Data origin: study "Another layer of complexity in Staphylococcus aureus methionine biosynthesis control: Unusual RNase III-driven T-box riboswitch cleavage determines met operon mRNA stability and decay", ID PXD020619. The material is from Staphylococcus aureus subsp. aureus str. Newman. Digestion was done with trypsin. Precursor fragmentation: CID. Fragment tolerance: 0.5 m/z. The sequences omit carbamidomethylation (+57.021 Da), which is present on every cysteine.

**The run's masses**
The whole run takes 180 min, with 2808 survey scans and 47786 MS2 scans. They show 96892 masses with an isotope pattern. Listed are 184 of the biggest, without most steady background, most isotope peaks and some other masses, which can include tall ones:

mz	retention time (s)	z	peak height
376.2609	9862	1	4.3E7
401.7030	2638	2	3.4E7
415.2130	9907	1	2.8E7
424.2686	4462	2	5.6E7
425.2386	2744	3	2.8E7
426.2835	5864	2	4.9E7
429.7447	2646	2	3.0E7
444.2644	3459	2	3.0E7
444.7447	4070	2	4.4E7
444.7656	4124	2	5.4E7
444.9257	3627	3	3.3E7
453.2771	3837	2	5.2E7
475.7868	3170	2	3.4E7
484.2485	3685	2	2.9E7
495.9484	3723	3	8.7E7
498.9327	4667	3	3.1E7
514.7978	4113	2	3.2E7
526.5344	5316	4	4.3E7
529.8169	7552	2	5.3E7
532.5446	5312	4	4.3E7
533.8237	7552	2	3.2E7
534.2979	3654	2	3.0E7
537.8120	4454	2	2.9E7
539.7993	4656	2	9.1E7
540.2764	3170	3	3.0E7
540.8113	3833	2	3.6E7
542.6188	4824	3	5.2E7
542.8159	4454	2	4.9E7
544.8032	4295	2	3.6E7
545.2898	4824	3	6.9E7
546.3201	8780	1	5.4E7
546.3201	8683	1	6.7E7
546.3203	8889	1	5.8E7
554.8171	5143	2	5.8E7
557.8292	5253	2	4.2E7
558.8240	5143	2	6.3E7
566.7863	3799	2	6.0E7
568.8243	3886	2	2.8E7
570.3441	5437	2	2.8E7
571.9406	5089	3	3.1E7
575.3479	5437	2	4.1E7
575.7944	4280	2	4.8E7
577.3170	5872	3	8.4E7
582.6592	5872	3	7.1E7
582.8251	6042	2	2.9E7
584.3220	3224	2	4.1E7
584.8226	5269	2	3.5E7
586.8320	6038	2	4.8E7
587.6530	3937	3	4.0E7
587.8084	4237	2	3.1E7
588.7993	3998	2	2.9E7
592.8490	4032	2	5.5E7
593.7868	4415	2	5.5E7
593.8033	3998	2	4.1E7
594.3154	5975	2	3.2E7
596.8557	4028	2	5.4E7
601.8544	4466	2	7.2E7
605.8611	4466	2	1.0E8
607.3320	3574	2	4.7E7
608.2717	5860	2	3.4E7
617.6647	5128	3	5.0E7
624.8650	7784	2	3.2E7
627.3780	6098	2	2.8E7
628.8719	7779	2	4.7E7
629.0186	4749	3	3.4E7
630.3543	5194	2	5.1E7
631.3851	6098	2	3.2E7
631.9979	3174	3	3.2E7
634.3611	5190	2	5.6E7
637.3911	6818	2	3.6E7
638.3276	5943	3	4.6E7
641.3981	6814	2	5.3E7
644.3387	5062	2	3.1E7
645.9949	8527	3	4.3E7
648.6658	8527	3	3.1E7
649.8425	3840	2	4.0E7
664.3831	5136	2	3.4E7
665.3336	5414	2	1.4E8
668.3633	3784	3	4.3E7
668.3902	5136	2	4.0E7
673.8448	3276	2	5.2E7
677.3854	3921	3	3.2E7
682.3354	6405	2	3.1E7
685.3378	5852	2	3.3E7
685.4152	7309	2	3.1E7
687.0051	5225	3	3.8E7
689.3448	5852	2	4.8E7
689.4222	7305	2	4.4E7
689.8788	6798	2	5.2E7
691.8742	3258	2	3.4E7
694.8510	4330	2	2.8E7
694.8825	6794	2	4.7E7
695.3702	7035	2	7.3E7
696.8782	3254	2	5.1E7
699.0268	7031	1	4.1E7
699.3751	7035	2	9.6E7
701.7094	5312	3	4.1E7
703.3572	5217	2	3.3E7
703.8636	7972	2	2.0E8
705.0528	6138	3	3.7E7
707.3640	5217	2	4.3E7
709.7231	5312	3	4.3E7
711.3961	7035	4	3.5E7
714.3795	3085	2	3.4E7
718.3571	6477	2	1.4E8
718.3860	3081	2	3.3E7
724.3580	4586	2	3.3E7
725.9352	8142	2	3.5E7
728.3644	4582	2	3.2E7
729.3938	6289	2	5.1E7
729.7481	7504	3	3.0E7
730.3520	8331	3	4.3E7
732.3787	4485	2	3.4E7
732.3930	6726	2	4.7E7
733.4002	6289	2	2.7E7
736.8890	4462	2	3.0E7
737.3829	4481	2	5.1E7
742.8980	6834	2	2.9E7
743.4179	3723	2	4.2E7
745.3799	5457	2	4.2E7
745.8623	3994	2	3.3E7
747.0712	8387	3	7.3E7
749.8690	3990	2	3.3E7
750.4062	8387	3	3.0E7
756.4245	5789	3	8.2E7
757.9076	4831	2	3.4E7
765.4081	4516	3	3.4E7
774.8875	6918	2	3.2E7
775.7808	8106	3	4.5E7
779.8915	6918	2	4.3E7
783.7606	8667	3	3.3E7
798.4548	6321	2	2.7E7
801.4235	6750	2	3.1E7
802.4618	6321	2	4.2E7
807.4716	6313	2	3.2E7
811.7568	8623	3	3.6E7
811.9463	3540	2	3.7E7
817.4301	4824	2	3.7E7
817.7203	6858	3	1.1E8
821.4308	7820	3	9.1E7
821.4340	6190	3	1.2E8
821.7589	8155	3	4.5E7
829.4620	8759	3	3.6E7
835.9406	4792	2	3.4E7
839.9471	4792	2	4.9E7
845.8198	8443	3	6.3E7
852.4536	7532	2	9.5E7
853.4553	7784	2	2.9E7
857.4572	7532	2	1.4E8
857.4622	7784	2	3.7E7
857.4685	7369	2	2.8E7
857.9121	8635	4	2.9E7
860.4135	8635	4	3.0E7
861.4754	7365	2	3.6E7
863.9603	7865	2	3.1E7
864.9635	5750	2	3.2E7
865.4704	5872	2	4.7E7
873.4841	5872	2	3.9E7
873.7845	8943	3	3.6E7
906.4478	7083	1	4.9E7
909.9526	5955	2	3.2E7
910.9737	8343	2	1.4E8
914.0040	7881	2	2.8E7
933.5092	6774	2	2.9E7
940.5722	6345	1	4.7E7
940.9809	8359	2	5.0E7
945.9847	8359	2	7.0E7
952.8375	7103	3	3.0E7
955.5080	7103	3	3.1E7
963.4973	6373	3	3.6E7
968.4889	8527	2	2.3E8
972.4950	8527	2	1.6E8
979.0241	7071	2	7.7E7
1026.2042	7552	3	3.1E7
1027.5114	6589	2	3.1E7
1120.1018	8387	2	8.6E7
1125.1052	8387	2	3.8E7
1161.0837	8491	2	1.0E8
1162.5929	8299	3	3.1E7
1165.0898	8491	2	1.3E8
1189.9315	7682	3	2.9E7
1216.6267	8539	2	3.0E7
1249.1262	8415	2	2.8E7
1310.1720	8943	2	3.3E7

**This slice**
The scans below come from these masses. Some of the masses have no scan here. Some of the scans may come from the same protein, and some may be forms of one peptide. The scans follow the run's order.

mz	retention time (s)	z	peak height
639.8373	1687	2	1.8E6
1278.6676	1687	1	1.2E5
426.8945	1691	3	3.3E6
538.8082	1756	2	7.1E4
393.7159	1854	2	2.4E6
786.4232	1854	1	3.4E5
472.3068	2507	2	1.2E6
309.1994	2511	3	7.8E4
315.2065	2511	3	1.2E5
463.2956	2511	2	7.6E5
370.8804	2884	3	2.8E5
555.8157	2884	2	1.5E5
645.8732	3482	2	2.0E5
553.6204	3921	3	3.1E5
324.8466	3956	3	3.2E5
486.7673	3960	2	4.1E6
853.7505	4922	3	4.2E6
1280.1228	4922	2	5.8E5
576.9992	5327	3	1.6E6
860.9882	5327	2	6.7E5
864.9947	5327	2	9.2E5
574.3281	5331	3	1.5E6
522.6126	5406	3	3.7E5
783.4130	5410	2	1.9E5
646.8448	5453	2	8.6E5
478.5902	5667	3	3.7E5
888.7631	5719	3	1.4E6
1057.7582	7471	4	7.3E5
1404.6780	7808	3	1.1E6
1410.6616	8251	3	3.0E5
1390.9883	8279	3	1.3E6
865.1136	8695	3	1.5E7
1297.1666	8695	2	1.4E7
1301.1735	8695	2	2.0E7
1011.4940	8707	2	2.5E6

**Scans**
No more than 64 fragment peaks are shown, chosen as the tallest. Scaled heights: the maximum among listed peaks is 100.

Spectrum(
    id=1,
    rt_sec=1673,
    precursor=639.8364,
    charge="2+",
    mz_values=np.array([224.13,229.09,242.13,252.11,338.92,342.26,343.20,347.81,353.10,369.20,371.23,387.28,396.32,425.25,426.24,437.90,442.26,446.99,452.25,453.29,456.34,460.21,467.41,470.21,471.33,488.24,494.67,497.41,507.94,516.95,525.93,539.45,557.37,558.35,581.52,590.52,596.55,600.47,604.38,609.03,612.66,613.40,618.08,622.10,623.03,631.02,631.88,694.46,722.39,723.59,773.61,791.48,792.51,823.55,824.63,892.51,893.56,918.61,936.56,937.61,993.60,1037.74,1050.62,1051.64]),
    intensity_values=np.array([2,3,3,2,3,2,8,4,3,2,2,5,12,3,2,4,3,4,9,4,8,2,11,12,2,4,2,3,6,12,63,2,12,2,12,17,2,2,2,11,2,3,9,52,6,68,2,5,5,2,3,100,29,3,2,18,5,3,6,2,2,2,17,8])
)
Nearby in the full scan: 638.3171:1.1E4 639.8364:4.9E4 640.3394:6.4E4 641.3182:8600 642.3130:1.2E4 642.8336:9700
Ion assignments:
242.13: y2
343.20: y3
456.34: y4
557.37: y5
694.46: y6
347.81: y6(2+)
791.48: y7
396.32: y7(2+)
892.51: y8
446.99: y8(2+)
993.60: y9
497.41: y9(2+)
1050.62: y10
525.93: y10(2+)
590.52: y11(2+)
229.09: b2
387.28: b4
488.24: b5
722.39: b7
823.55: b8
936.56: b9
516.95: y10-H2O(2+)
581.52: y11-H2O(2+)
369.20: b4-H2O
470.21: b5-H2O
918.61: b9-H2O
460.21: a5
631.02: precursor-H2O(2+)
471.33: b5-H2O isotope
558.35: y5 isotope
723.59: b7 isotope
792.51: y7 isotope
824.63: b8 isotope
893.56: y8 isotope
937.61: b9 isotope
1051.64: y10 isotope
Likeliest peptide: VEGTTPHTITGR(+10)
Certainty: 99%

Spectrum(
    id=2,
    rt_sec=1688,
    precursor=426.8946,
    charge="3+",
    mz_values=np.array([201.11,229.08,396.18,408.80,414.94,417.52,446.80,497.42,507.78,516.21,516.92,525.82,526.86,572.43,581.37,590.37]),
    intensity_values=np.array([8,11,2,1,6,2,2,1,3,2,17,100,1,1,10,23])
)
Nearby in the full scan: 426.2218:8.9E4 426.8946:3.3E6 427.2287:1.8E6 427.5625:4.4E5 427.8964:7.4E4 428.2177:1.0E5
The same neutral mass as scan 1, at another charge and at about the same time. The peaks in common include that scan's b2, y7(2+), y10(2+) and y11(2+).
Ion assignments:
396.18: y7(2+)
525.82: y10(2+)
590.37: y11(2+)
229.08: b2
516.92: y10-H2O(2+)
581.37: y11-H2O(2+)
201.11: a2
Likeliest peptide: VEGTTPHTITGR(+10)
Certainty: 90%

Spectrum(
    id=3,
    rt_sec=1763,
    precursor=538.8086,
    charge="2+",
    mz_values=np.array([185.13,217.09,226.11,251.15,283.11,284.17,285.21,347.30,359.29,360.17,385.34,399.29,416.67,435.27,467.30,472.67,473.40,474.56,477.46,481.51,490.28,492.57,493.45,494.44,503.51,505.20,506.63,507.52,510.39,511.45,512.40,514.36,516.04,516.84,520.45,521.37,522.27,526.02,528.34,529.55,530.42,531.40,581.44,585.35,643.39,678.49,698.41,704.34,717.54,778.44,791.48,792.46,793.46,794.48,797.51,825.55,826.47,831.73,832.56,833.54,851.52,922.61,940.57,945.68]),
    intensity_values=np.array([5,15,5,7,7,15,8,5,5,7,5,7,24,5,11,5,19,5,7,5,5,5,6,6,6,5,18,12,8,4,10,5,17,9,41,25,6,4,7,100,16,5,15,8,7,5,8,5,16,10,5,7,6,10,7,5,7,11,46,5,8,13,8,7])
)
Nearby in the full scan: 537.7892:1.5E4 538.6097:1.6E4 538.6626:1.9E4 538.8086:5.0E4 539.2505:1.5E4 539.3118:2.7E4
Ion assignments:
467.30: y4
581.44: y5
717.54: y6
359.29: y6(2+)
832.56: y7
945.68: y8
473.40: y8(2+)
360.17: b3
851.52: b7
922.61: b8
217.09: a2
529.55: precursor-H2O(2+)
Likeliest peptide: MLDK(+8)NQLAK(+8)
Certainty: 99%

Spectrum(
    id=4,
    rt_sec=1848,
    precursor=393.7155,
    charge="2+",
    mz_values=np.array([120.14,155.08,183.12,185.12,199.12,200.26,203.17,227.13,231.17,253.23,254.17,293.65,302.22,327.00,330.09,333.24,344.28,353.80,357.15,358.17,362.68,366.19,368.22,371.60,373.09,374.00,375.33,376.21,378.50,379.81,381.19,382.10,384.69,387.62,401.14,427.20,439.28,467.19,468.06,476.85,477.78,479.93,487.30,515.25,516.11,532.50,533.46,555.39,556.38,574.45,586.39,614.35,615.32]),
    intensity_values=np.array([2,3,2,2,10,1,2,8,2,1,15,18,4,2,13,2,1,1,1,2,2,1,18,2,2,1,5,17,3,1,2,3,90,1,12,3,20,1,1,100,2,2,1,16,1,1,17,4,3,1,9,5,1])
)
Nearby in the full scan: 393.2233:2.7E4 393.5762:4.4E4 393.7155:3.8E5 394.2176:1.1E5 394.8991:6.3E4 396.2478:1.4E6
Ion assignments:
155.08: y1
254.17: y2
368.22: y3
439.28: y4
586.39: y5
293.65: y5(2+)
183.12: b2-H2O
330.09: b3-H2O
401.14: b4-H2O
515.25: b5-H2O
614.35: b6-H2O
384.69: precursor-H2O(2+)
120.14: immonium F
Likeliest peptide: EAFANVK(+8)
Certainty: 99%

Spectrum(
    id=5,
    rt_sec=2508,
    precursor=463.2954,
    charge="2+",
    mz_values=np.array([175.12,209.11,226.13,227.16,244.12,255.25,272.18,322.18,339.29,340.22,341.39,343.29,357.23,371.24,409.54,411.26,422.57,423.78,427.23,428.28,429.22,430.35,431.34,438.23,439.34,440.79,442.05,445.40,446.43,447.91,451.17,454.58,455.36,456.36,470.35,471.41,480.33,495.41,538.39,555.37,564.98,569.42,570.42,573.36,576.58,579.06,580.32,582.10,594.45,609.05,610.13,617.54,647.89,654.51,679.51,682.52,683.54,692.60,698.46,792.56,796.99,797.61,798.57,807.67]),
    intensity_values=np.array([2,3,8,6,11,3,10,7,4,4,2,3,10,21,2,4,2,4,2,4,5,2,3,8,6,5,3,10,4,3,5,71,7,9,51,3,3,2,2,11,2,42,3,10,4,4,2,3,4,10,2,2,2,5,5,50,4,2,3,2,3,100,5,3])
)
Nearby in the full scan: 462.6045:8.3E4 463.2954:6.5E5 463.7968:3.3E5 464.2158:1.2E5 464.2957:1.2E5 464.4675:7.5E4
Ion assignments:
175.12: y1
272.18: y2
371.24: y3
470.35: y4
569.42: y5
682.52: y6
797.61: y7
244.12: b2
357.23: b3
456.36: b4
555.37: b5
654.51: b6
255.25: y2-NH3
226.13: b2-H2O
339.29: b3-H2O
340.22: b3-NH3
438.23: b4-H2O
538.39: b5-NH3
428.28: a4
454.58: precursor-H2O(2+)
471.41: y4 isotope
570.42: y5 isotope
683.54: y6 isotope
798.57: y7 isotope
Likeliest peptide: KDLVVVPR
Certainty: 99%

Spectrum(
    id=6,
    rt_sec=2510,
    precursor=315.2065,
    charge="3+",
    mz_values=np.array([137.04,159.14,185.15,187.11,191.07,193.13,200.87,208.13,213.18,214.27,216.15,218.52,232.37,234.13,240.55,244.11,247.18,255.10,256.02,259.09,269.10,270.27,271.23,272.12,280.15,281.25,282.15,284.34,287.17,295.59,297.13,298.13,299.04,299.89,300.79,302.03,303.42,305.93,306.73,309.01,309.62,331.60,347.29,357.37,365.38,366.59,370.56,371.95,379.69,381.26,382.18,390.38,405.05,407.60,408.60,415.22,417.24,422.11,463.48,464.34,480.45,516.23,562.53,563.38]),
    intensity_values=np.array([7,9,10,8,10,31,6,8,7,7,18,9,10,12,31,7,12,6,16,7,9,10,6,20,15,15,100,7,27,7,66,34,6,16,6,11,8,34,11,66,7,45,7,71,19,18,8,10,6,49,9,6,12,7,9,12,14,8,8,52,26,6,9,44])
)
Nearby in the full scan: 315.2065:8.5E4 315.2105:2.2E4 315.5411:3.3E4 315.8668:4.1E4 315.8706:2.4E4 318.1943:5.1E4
Ion assignments:
185.15: y1
381.26: y3
240.55: y4(2+)
464.34: b4
563.38: b5
331.60: b6(2+)
234.13: b2-H2O
282.15: y2 or b5(2+)
382.18: y3 isotope
Likeliest peptide: K(+8)DLVVVPR(+10)
Certainty: 98%

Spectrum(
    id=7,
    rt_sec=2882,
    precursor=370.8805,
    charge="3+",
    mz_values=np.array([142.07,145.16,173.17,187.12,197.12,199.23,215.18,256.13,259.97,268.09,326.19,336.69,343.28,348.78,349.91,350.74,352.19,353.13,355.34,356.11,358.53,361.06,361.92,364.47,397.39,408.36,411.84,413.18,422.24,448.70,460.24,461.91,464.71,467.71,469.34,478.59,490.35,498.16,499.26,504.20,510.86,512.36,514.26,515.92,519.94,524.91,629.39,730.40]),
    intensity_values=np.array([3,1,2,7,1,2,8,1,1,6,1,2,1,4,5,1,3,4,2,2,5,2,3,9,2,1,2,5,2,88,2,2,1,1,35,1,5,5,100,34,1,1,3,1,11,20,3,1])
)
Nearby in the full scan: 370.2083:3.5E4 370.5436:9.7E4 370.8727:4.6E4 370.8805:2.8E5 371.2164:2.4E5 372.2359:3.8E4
Ion assignments:
448.70: y7(2+)
499.26: y8(2+)
215.18: b2
490.35: y8-H2O(2+)
348.78: b6-H2O(2+)
187.12: a2
Likeliest peptide: ITAFR(+10)DELK(+8)
Certainty: 99%

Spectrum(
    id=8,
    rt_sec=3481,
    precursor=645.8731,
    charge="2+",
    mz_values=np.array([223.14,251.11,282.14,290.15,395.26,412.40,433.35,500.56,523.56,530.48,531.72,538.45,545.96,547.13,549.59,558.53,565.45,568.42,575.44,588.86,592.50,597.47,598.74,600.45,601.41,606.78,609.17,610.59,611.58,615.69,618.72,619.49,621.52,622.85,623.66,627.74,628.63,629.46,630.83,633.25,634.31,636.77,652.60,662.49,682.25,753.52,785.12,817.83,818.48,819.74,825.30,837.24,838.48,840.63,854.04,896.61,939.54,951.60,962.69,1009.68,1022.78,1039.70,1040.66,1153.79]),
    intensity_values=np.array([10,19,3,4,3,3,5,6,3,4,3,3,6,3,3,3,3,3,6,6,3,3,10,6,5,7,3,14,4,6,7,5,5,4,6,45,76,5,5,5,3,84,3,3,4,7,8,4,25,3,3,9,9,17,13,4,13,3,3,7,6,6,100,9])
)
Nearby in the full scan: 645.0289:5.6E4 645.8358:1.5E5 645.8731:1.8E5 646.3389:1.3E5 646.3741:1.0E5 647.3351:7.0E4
Ion assignments:
282.14: y2
395.26: y3
565.45: y5
652.60: y6
753.52: y7
840.63: y8
939.54: y9
1040.66: y10
1153.79: y11
251.11: b2
538.45: b5
896.61: b9
1009.68: b10
1022.78: y10-H2O
433.35: b4-H2O
621.52: b6-H2O
223.14: a2
636.77: precursor-H2O(2+)
Likeliest peptide: HITVSTSGIIPR(+10)
Certainty: 99%

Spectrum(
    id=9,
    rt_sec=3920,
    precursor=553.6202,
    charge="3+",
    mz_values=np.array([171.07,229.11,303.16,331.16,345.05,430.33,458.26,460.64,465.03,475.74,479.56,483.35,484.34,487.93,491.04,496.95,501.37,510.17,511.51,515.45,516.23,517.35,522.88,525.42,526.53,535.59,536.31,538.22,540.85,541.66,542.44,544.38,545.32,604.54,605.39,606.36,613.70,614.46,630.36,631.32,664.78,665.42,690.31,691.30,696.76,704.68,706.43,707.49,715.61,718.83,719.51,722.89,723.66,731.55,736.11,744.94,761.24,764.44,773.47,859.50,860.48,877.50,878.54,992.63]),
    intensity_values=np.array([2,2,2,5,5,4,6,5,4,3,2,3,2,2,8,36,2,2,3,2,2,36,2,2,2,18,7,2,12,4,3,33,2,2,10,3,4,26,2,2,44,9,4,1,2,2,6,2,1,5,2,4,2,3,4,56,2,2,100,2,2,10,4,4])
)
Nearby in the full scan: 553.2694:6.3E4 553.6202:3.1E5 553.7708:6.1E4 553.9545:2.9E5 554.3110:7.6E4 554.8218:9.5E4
Ion assignments:
540.85: y10(2+)
614.46: y11(2+)
664.78: y12(2+)
744.94: y13(2+)
496.95: y13(3+)
773.47: y14(2+)
331.16: b3
605.39: y11-H2O(2+)
Likeliest peptide: IGCTFCASTLGGLK(+8)R(+10)
Certainty: 99%

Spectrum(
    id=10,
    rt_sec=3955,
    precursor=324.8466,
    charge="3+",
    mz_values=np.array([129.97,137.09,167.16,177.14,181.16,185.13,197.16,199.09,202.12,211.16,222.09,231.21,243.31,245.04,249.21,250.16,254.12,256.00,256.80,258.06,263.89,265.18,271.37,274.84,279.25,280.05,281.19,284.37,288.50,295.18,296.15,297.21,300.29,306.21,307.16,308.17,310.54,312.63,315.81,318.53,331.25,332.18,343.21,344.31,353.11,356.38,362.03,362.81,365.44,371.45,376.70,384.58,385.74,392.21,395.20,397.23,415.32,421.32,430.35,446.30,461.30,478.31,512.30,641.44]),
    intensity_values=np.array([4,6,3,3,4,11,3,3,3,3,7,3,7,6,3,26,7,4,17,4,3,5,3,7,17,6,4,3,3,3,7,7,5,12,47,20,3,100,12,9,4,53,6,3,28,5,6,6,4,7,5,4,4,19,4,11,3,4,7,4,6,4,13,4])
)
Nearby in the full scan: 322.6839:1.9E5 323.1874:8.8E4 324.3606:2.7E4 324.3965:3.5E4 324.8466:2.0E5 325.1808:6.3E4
Ion assignments:
185.13: y1
332.18: y2
461.30: y3
250.16: b2
397.23: b3
512.30: b4
256.80: b4(2+)
312.63: b5-H2O(2+) or b5-NH3(2+)
Likeliest peptide: K(+8)LFDEFR(+10)
Certainty: 90%

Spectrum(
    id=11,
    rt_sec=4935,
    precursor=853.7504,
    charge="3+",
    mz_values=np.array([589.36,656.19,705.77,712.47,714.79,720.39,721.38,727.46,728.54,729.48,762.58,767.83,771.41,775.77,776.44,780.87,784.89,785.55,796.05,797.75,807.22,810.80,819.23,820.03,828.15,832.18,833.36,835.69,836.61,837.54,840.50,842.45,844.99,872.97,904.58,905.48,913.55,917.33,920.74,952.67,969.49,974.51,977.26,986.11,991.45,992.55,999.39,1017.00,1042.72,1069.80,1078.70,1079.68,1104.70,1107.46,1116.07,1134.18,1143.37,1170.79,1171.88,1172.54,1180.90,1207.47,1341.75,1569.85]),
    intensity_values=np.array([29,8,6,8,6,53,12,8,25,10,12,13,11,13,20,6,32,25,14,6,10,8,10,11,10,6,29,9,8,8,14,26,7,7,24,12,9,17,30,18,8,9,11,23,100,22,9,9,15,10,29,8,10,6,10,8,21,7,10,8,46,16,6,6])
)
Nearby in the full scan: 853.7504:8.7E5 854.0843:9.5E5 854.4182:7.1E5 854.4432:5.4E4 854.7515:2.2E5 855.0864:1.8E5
Ion assignments:
589.36: y5
720.39: y6
833.36: y7
904.58: y8
991.45: y9
1104.70: y10
796.05: y14(2+)
917.33: y16(2+)
952.67: y17(2+)
1017.00: y18(2+)
1116.07: y20(2+)
1180.90: y21(2+)
656.19: b6
727.46: b7
840.50: b8
969.49: b9
1341.75: b12
728.54: b13(2+)
784.89: b14(2+)
920.74: b17(2+)
986.11: b18(2+)
1078.70: b20(2+)
1143.37: b21(2+)
1207.47: b22(2+)
974.51: y9-NH3
977.26: b18-H2O(2+)
1134.18: b21-H2O(2+)
721.38: y6 isotope
905.48: y8 isotope
992.55: y9 isotope
Likeliest peptide: AQEQAQAIEKDENISALMNAEQK
Certainty: 99%

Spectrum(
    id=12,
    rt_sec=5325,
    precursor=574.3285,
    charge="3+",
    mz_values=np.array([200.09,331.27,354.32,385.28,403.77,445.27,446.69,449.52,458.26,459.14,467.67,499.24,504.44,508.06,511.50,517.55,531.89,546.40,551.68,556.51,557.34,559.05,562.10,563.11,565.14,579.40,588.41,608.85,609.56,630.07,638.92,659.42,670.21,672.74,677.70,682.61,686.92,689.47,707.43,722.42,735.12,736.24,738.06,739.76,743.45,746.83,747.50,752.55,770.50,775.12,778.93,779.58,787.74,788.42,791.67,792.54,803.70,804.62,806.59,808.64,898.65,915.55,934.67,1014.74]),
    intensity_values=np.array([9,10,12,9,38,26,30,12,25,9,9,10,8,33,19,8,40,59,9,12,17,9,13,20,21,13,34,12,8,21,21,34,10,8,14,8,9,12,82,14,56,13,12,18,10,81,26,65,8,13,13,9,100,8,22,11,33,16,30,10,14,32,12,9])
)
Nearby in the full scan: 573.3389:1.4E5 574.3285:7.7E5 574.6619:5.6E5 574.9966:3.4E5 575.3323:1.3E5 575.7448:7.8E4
Ion assignments:
331.27: y3
445.27: y4
546.40: y5
659.42: y6
915.55: y8
458.26: y8(2+)
1014.74: y9
508.06: y9(2+)
579.40: b6
354.32: b7(2+)
806.59: b8
403.77: b8(2+)
934.67: b9
531.89: b10(2+)
588.41: b11(2+)
638.92: b12(2+)
752.55: b14(2+)
770.50: y7-NH3
630.07: b12-H2O(2+)
686.92: b13-H2O(2+)
743.45: b14-H2O(2+)
778.93: b15-H2O(2+)
707.43: b7 or y13(2+)
787.74: b15(2+) or y7
Likeliest peptide: HGLSLAQVQQITNLAK
Certainty: 99%

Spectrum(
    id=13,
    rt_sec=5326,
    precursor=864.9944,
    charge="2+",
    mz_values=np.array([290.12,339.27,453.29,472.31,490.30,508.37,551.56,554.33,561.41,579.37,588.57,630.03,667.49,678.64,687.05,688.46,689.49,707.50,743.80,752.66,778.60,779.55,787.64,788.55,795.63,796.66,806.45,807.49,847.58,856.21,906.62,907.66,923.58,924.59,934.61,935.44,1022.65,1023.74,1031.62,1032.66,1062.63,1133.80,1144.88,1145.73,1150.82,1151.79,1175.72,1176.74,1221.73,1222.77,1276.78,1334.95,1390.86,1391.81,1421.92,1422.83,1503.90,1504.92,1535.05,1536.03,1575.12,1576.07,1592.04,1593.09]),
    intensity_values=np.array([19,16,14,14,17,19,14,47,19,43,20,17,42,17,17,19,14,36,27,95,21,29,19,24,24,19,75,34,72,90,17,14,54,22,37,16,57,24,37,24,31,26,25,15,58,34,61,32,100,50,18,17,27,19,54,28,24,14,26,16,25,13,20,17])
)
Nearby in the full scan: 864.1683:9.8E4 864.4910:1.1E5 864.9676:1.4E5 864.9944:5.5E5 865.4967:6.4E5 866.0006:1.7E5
Relative to scan 12, this peptide measures about 8.01 Da heavier. The peaks in common include scan 12's b6, b8, b9, b11(2+) and b14(2+). Shifted by that mass: that scan's y3 to 339.27, y4 to 453.29, y5 to 554.33, y6 to 667.49, y8 to 923.58.
Ion assignments:
339.27: y3
453.29: y4
554.33: y5
667.49: y6
795.63: y7
923.58: y8
1022.65: y9
1150.82: y10
1221.73: y11
1334.95: y12
1421.92: y13
1535.05: y14
1592.04: y15
508.37: b5
579.37: b6
707.50: b7
806.45: b8
934.61: b9
1062.63: b10
1175.72: b11
588.57: b11(2+)
1276.78: b12
1390.86: b13
1503.90: b14
752.66: b14(2+)
787.64: y15-H2O(2+)
490.30: b5-H2O
561.41: b6-H2O
788.55: b8-H2O
778.60: y7-NH3 or a8
906.62: y8-NH3 or a9
856.21: precursor-H2O(2+)
807.49: b8 isotope
924.59: y8 isotope
935.44: b9 isotope
1023.74: y9 isotope
1151.79: y10 isotope
1176.74: b11 isotope
1222.77: y11 isotope
1391.81: b13 isotope
1422.83: y13 isotope
1504.92: b14 isotope
1536.03: y14 isotope
1593.09: y15 isotope
Likeliest peptide: HGLSLAQVQQITNLAK(+8)
Certainty: 99%

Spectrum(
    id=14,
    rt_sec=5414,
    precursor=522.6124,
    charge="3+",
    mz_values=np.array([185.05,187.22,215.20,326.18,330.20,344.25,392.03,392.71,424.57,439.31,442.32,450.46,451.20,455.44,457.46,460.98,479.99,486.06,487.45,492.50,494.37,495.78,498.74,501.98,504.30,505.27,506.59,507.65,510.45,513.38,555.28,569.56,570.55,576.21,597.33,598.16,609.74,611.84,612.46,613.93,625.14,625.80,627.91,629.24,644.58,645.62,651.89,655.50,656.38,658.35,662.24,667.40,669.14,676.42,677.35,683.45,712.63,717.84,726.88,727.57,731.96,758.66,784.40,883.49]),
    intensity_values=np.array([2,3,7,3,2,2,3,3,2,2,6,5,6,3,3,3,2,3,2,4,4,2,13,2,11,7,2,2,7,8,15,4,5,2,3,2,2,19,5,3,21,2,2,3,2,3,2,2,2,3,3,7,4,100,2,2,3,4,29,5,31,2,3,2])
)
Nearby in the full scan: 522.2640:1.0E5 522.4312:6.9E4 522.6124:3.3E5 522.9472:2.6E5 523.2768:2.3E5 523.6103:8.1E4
Ion assignments:
451.20: y3
784.40: y6
392.71: y6(2+)
883.49: y7
442.32: y7(2+)
498.74: y8(2+)
555.28: y9(2+)
611.84: y10(2+)
676.42: y11(2+)
726.88: y12(2+)
215.20: b2
683.45: b6
187.22: a2
Likeliest peptide: LTELILVDSMHER(+10)
Certainty: 99%

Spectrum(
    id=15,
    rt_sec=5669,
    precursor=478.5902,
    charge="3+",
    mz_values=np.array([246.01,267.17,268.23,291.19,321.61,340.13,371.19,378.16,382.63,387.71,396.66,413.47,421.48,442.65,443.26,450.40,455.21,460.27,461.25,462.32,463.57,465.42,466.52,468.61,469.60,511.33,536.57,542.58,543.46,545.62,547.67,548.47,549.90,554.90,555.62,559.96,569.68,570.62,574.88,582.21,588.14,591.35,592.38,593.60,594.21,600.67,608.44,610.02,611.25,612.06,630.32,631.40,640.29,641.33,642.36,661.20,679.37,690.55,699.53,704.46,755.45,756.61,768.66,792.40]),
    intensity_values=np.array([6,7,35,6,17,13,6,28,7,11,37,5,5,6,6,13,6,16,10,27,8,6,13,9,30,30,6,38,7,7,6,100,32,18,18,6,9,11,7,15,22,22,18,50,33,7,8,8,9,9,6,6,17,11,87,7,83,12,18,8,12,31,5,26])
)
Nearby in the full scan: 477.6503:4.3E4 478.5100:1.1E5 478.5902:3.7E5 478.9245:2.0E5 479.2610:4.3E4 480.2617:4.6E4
Ion assignments:
268.23: y2
511.33: y4
642.36: y5
755.45: y6
378.16: y6(2+)
608.44: b5
679.37: b6
340.13: b6(2+)
792.40: b7
396.66: b7(2+)
462.32: b8(2+)
640.29: b11(2+)
387.71: b7-H2O(2+)
Likeliest peptide: LHIDEALMNELK(+8)
Certainty: 99%

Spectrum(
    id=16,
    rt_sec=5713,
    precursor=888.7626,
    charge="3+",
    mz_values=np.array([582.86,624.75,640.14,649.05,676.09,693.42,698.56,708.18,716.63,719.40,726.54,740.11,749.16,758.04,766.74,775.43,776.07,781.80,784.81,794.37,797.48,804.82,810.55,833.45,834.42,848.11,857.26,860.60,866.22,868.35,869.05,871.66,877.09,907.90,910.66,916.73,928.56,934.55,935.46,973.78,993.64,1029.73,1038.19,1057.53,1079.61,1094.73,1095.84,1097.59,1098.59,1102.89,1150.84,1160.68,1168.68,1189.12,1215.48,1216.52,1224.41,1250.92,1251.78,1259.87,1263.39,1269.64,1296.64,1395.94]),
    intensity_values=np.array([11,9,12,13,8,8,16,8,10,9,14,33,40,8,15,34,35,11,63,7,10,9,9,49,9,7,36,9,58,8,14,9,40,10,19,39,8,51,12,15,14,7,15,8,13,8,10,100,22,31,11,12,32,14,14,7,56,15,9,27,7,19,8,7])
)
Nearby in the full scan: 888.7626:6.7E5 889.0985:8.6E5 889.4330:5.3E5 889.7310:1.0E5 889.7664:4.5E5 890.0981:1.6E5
Ion assignments:
719.40: y7
833.45: y8
934.55: y9
1097.59: y10
1168.68: y11
1269.64: y12
928.56: y18(2+)
993.64: b9
1094.73: b10
1296.64: b12
649.05: b12(2+)
1395.94: b13
698.56: b13(2+)
749.16: b14(2+)
784.81: b15(2+)
866.22: b16(2+)
916.73: b17(2+)
973.78: b18(2+)
1038.19: b19(2+)
1102.89: b20(2+)
1224.41: b23(2+)
1259.87: b24(2+)
676.09: y13-H2O(2+)
640.14: b12-H2O(2+)
740.11: b14-H2O(2+)
857.26: b16-H2O(2+)
1250.92: b24-H2O(2+)
834.42: y8 isotope
935.46: y9 isotope
1098.59: y10 isotope
Likeliest peptide: NARPEIQALTSDVTAYTNEEDGAAK
Certainty: 99%

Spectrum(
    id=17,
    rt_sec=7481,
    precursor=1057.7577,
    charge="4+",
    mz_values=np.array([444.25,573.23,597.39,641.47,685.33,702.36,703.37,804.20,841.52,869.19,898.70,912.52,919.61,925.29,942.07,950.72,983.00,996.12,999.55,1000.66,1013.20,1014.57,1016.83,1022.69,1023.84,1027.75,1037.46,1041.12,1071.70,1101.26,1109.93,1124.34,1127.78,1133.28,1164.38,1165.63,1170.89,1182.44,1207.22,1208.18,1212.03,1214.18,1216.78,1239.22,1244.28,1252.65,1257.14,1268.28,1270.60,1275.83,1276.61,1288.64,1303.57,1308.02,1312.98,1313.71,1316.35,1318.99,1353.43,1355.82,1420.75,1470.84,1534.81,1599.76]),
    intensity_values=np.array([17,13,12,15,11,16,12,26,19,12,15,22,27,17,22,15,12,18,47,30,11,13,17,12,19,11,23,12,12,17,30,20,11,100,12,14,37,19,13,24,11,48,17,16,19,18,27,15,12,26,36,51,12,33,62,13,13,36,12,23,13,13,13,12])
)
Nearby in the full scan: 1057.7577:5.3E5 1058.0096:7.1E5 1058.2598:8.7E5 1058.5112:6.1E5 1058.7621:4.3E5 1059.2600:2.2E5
Ion assignments:
597.39: y5
841.52: y7
912.52: y8
999.55: y9
1355.82: y12
1470.84: y13
804.20: y14(2+)
925.29: y16(2+)
1124.34: y20(2+)
1252.65: y22(2+)
1133.28: y30(3+)
1170.89: y31(3+)
1275.83: y34(3+)
1276.61: b11
1316.35: b35(3+)
444.25: b4-NH3
573.23: b5-NH3
702.36: b6-NH3
1014.57: b9-H2O
1000.66: y9 isotope
Likeliest peptide: QM(ox)QGEEIAEEDLQK(+8)AQEQAQAIEK(+8)DENISALMNAEQK(+8)
Certainty: 85%

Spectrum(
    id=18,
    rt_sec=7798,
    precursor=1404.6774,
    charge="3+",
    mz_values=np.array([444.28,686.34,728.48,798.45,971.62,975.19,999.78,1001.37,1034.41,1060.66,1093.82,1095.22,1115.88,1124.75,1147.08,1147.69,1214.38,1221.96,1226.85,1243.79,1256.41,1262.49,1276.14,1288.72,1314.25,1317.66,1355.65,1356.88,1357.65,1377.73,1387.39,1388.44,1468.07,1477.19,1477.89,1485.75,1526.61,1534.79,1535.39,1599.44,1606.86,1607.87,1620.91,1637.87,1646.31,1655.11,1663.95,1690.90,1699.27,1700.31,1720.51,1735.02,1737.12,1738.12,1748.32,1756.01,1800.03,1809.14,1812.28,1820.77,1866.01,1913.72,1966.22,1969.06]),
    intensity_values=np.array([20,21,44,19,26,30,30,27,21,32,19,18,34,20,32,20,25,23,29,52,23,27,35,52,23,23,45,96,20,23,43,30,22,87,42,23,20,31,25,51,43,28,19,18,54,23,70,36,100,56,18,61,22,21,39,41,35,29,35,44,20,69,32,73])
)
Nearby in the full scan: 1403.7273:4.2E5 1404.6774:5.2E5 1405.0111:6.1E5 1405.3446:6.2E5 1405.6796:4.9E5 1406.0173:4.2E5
Ion assignments:
728.48: y6
999.78: y9
1226.85: y11
1355.65: y12
1606.86: y14
1477.19: y26(2+)
1699.27: y30(2+)
444.28: b8(2+)
1637.87: b14
1147.08: b20(2+)
1034.41: b27(3+)
1468.07: y26-H2O(2+)
686.34: b6-NH3
798.45: b7-H2O
1620.91: b14-NH3
1607.87: y14 isotope
Likeliest peptide: QMQGEEIAEEDLQK(+8)AQEQAQAIEK(+8)DENISALMNAEQK(+8)
Certainty: 90%

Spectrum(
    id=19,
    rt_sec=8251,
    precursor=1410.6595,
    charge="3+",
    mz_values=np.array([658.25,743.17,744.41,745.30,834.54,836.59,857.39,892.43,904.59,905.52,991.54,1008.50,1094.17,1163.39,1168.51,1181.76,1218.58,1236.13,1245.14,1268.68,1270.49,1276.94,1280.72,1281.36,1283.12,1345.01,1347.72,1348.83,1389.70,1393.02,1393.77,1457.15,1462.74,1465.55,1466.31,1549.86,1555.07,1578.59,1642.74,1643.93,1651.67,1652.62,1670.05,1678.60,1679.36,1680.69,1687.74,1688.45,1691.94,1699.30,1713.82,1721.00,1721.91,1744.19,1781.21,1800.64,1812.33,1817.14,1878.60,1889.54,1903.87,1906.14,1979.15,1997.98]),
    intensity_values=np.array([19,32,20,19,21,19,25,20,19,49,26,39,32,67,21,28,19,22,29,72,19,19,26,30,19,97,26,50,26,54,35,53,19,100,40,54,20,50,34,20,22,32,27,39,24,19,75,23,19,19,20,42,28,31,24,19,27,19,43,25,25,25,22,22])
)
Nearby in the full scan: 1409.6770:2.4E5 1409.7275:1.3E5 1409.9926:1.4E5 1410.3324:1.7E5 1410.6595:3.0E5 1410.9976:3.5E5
Ion assignments:
904.59: y8
991.54: y9
1218.58: y11
1347.72: y12
1462.74: y13
1903.87: y17
1651.67: y29(2+)
836.59: b14(2+)
1699.30: b30(2+)
1878.60: b33(2+)
1812.33: b32-H2O(2+)
Likeliest peptide: (+26)-QM(ox)QGEEIAEEDLQKAQEQAQAIEKDENISALMNAEQK
Certainty: 35%

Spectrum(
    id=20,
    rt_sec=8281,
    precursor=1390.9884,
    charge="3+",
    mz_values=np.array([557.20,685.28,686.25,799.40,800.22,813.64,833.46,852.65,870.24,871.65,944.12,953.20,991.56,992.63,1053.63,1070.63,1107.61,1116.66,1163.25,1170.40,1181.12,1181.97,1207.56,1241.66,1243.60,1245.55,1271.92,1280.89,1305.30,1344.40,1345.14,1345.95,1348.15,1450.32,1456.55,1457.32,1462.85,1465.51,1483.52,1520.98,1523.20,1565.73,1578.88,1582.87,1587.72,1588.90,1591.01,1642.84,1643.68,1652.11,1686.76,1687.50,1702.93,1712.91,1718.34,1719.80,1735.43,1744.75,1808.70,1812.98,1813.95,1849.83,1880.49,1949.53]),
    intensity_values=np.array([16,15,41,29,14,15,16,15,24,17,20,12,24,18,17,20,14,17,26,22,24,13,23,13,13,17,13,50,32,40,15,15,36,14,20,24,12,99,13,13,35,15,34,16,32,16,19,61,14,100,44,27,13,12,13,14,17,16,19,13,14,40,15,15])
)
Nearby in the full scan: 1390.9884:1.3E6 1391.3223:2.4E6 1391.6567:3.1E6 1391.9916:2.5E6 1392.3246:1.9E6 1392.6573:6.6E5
Ion assignments:
833.46: y7
991.56: y9
1462.85: y13
1719.80: y15
1344.40: y24(2+)
1686.76: y30(2+)
557.20: b5
686.25: b6
799.40: b7
870.24: b8
1243.60: b11
1070.63: b19(2+)
1170.40: b21(2+)
1702.93: y15-NH3
1591.01: b28(2+) or y14
800.22: b7 isotope
992.63: y9 isotope
Likeliest peptide: (pyro)-QMQGEEIAEEDLQKAQEQAQAIEKDENISALMNAEQK
Certainty: 90%

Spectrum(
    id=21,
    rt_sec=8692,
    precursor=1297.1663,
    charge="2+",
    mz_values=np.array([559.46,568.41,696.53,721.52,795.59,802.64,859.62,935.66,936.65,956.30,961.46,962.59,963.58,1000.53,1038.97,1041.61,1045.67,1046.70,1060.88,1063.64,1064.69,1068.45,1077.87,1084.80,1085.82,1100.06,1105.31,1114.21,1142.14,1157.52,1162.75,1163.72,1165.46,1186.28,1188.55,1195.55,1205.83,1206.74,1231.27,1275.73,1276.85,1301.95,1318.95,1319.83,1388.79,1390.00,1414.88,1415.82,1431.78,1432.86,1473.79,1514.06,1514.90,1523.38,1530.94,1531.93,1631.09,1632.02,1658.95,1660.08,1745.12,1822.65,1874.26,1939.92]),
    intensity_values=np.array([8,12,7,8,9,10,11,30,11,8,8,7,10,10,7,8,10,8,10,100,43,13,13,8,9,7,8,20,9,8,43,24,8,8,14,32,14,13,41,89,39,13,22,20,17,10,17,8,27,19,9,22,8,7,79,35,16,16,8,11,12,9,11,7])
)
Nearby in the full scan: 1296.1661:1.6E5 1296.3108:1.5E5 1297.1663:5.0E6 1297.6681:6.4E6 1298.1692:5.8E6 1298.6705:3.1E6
Ion assignments:
935.66: y8
1063.64: y9
1162.75: y10
1275.73: y11
1388.79: y12
1631.09: y14
721.52: b6
963.58: b8
1077.87: b9
1205.83: b10
1318.95: b11
1431.78: b12
1530.94: b13
1658.95: b14
1195.55: b20(2+)
1045.67: y9-H2O
1414.88: b12-NH3
1188.55: b10-NH3 or y20(2+)
936.65: y8 isotope
1046.70: y9-H2O isotope
1064.69: y9 isotope
1163.72: y10 isotope
1206.74: b10 isotope
1276.85: y11 isotope
1319.83: b11 isotope
1415.82: b12-NH3 isotope
1432.86: b12 isotope
1531.93: b13 isotope
1632.02: y14 isotope
Likeliest peptide: MSQVFQEINQIIVKPLDEIYAD
Certainty: 99%

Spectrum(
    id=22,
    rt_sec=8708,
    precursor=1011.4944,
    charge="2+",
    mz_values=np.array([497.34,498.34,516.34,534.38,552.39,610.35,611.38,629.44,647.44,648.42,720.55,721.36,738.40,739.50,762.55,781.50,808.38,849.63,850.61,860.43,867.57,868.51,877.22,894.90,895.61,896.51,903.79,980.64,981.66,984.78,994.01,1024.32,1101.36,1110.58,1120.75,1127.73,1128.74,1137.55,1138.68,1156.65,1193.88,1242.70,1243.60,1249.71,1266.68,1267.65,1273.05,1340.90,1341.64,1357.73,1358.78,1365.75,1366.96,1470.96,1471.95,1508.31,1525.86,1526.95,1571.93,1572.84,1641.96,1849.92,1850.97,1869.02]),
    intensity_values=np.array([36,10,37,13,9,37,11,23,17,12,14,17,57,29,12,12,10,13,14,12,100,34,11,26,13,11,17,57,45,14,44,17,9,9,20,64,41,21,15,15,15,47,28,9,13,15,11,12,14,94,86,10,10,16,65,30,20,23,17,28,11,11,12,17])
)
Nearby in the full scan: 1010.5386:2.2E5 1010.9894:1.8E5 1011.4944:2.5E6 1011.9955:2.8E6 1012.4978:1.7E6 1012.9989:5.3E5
Ion assignments:
497.34: y4
610.35: y5
738.40: y6
867.57: y7
980.64: y8
1127.73: y9
1242.70: y10
1357.73: y11
1470.96: y12
1571.93: y13
903.79: y15(2+)
552.39: b5
895.61: b8
1525.86: b13
720.55: y6-H2O
721.36: y6-NH3
1110.58: y9-NH3
534.38: b5-H2O
647.44: b6-H2O
762.55: b7-H2O
1137.55: b10-H2O
1266.68: b11-H2O
1849.92: b16-H2O
498.34: y4 isotope
611.38: y5 isotope
739.50: y6 isotope
868.51: y7 isotope
981.66: y8 isotope
1128.74: y9 isotope
1138.68: b10-H2O isotope
1243.60: y10 isotope
1358.78: y11 isotope
1526.95: b13 isotope
1850.97: b16-H2O isotope
Likeliest peptide: ESSFTLDDFLEQLDQVK(+8)
Certainty: 99%

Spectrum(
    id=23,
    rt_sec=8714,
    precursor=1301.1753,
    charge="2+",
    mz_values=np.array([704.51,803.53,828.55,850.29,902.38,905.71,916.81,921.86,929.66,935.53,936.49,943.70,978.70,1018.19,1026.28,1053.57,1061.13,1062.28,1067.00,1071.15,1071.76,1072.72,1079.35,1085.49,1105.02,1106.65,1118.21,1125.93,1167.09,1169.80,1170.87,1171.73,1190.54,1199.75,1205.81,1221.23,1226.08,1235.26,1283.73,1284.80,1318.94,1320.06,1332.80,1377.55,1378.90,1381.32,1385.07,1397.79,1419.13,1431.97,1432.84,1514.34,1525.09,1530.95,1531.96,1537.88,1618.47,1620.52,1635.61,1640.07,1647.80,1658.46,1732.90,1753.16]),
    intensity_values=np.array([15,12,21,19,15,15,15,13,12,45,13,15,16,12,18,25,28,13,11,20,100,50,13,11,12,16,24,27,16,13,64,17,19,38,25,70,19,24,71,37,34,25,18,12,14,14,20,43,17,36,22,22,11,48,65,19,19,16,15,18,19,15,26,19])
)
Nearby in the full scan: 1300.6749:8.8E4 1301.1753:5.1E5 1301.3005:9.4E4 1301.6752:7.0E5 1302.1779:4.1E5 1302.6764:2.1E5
Relative to scan 21, this peptide measures about 8.02 Da heavier. Recurring here: scan 21's b10, b11, b12, b13 and y8. Shifted by that mass: scan 21's y9 to 1071.76, y10 to 1170.87, y11 to 1283.73.
Ion assignments:
935.53: y8
1071.76: y9
1170.87: y10
1283.73: y11
1525.09: y13
1205.81: b10
1318.94: b11
1431.97: b12
1530.95: b13
704.51: b6-NH3
936.49: y8 isotope
1072.72: y9 isotope
1171.73: y10 isotope
1284.80: y11 isotope
1320.06: b11 isotope
1432.84: b12 isotope
Likeliest peptide: MSQVFQEINQIIVK(+8)PLDEIYAD
Certainty: 60%

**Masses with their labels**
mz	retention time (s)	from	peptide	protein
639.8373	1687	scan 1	VEGTTPHTITGR(+10)	rpsE
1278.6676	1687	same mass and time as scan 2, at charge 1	VEGTTPHTITGR(+10)	rpsE
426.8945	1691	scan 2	VEGTTPHTITGR(+10)	rpsE
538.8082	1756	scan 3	MLDK(+8)NQLAK(+8)	SAV2171
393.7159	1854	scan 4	EAFANVK(+8)	NWMN_1737
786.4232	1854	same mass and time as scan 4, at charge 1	EAFANVK(+8)	NWMN_1737
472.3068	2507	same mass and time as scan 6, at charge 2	K(+8)DLVVVPR(+10)	rpsE
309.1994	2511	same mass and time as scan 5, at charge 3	KDLVVVPR	rpsE
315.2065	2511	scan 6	K(+8)DLVVVPR(+10)	rpsE
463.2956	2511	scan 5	KDLVVVPR	rpsE
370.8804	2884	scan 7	ITAFR(+10)DELK(+8)	Haloacid dehalogenase-like hydrolase (A0A0H3K9Q4)
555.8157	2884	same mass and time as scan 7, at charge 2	ITAFR(+10)DELK(+8)	Haloacid dehalogenase-like hydrolase (A0A0H3K9Q4)
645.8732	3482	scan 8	HITVSTSGIIPR(+10)	rlmN
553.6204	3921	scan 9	IGCTFCASTLGGLK(+8)R(+10)	rlmN
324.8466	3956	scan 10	K(+8)LFDEFR(+10)	NWMN_1737
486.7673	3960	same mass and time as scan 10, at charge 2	K(+8)LFDEFR(+10)	NWMN_1737
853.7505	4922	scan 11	AQEQAQAIEKDENISALMNAEQK	NWMN_1737
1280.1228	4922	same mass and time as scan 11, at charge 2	AQEQAQAIEKDENISALMNAEQK	NWMN_1737
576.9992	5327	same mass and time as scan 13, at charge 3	HGLSLAQVQQITNLAK(+8)	Haloacid dehalogenase-like hydrolase (A0A0H3K9Q4)
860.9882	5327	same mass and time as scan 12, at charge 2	HGLSLAQVQQITNLAK	Haloacid dehalogenase-like hydrolase (A0A0H3K9Q4)
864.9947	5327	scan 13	HGLSLAQVQQITNLAK(+8)	Haloacid dehalogenase-like hydrolase (A0A0H3K9Q4)
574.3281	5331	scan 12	HGLSLAQVQQITNLAK	Haloacid dehalogenase-like hydrolase (A0A0H3K9Q4)
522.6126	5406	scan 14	LTELILVDSMHER(+10)	Cytokinin riboside 5'-monophosphate phosphoribohydrolase (A0A0H3KBF3)
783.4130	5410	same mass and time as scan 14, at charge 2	LTELILVDSMHER(+10)	Cytokinin riboside 5'-monophosphate phosphoribohydrolase (A0A0H3KBF3)
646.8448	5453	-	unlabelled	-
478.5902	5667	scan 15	LHIDEALMNELK(+8)	ffh
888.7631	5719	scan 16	NARPEIQALTSDVTAYTNEEDGAAK	Haloacid dehalogenase-like hydrolase (A0A0H3K9Q4)
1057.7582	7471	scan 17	QM(ox)QGEEIAEEDLQK(+8)AQEQAQAIEK(+8)DENISALMNAEQK(+8)	NWMN_1737
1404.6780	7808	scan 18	QMQGEEIAEEDLQK(+8)AQEQAQAIEK(+8)DENISALMNAEQK(+8)	NWMN_1737
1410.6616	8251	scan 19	(+26)-QM(ox)QGEEIAEEDLQKAQEQAQAIEKDENISALMNAEQK (only a guess)	NWMN_1737, if the peptide is right
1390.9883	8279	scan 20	(pyro)-QMQGEEIAEEDLQKAQEQAQAIEKDENISALMNAEQK	NWMN_1737
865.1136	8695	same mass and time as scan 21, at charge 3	MSQVFQEINQIIVKPLDEIYAD	NWMN_1737
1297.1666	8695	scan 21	MSQVFQEINQIIVKPLDEIYAD	NWMN_1737
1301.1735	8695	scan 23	MSQVFQEINQIIVK(+8)PLDEIYAD (uncertain)	NWMN_1737, if the peptide is right
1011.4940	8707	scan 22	ESSFTLDDFLEQLDQVK(+8)	ffh

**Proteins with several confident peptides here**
- Scans 1, 2, 5 and 6: 2 peptides of Small ribosomal subunit protein uS5 (rpsE, P66578). These scans cover residues 69-88 of its 166 residues.
- Scans 4, 10, 11, 17, 18, 20 and 21: 5 peptides of UPF0342 protein NWMN_1737 (NWMN_1737, A6QI27). These scans cover residues 27-33, 40-46 and 56-114 of its 114 residues. Scans 19 and 23 may belong here too.
- Scans 7, 12, 13 and 16: 3 peptides of Haloacid dehalogenase-like hydrolase (NWMN_2054, A0A0H3K9Q4). These scans cover residues 82-97, 175-183 and 252-276 of its 285 residues.
- Scans 8 and 9: 2 peptides of Probable dual-specificity RNA methyltransferase RlmN (rlmN, A6QGB8). These scans cover residues 129-143 and 205-216 of its 364 residues.
- Scans 15 and 22: 2 peptides of Signal recognition particle protein (ffh, A0A0H3K7R7). These scans cover residues 196-207 and 326-342 of its 455 residues.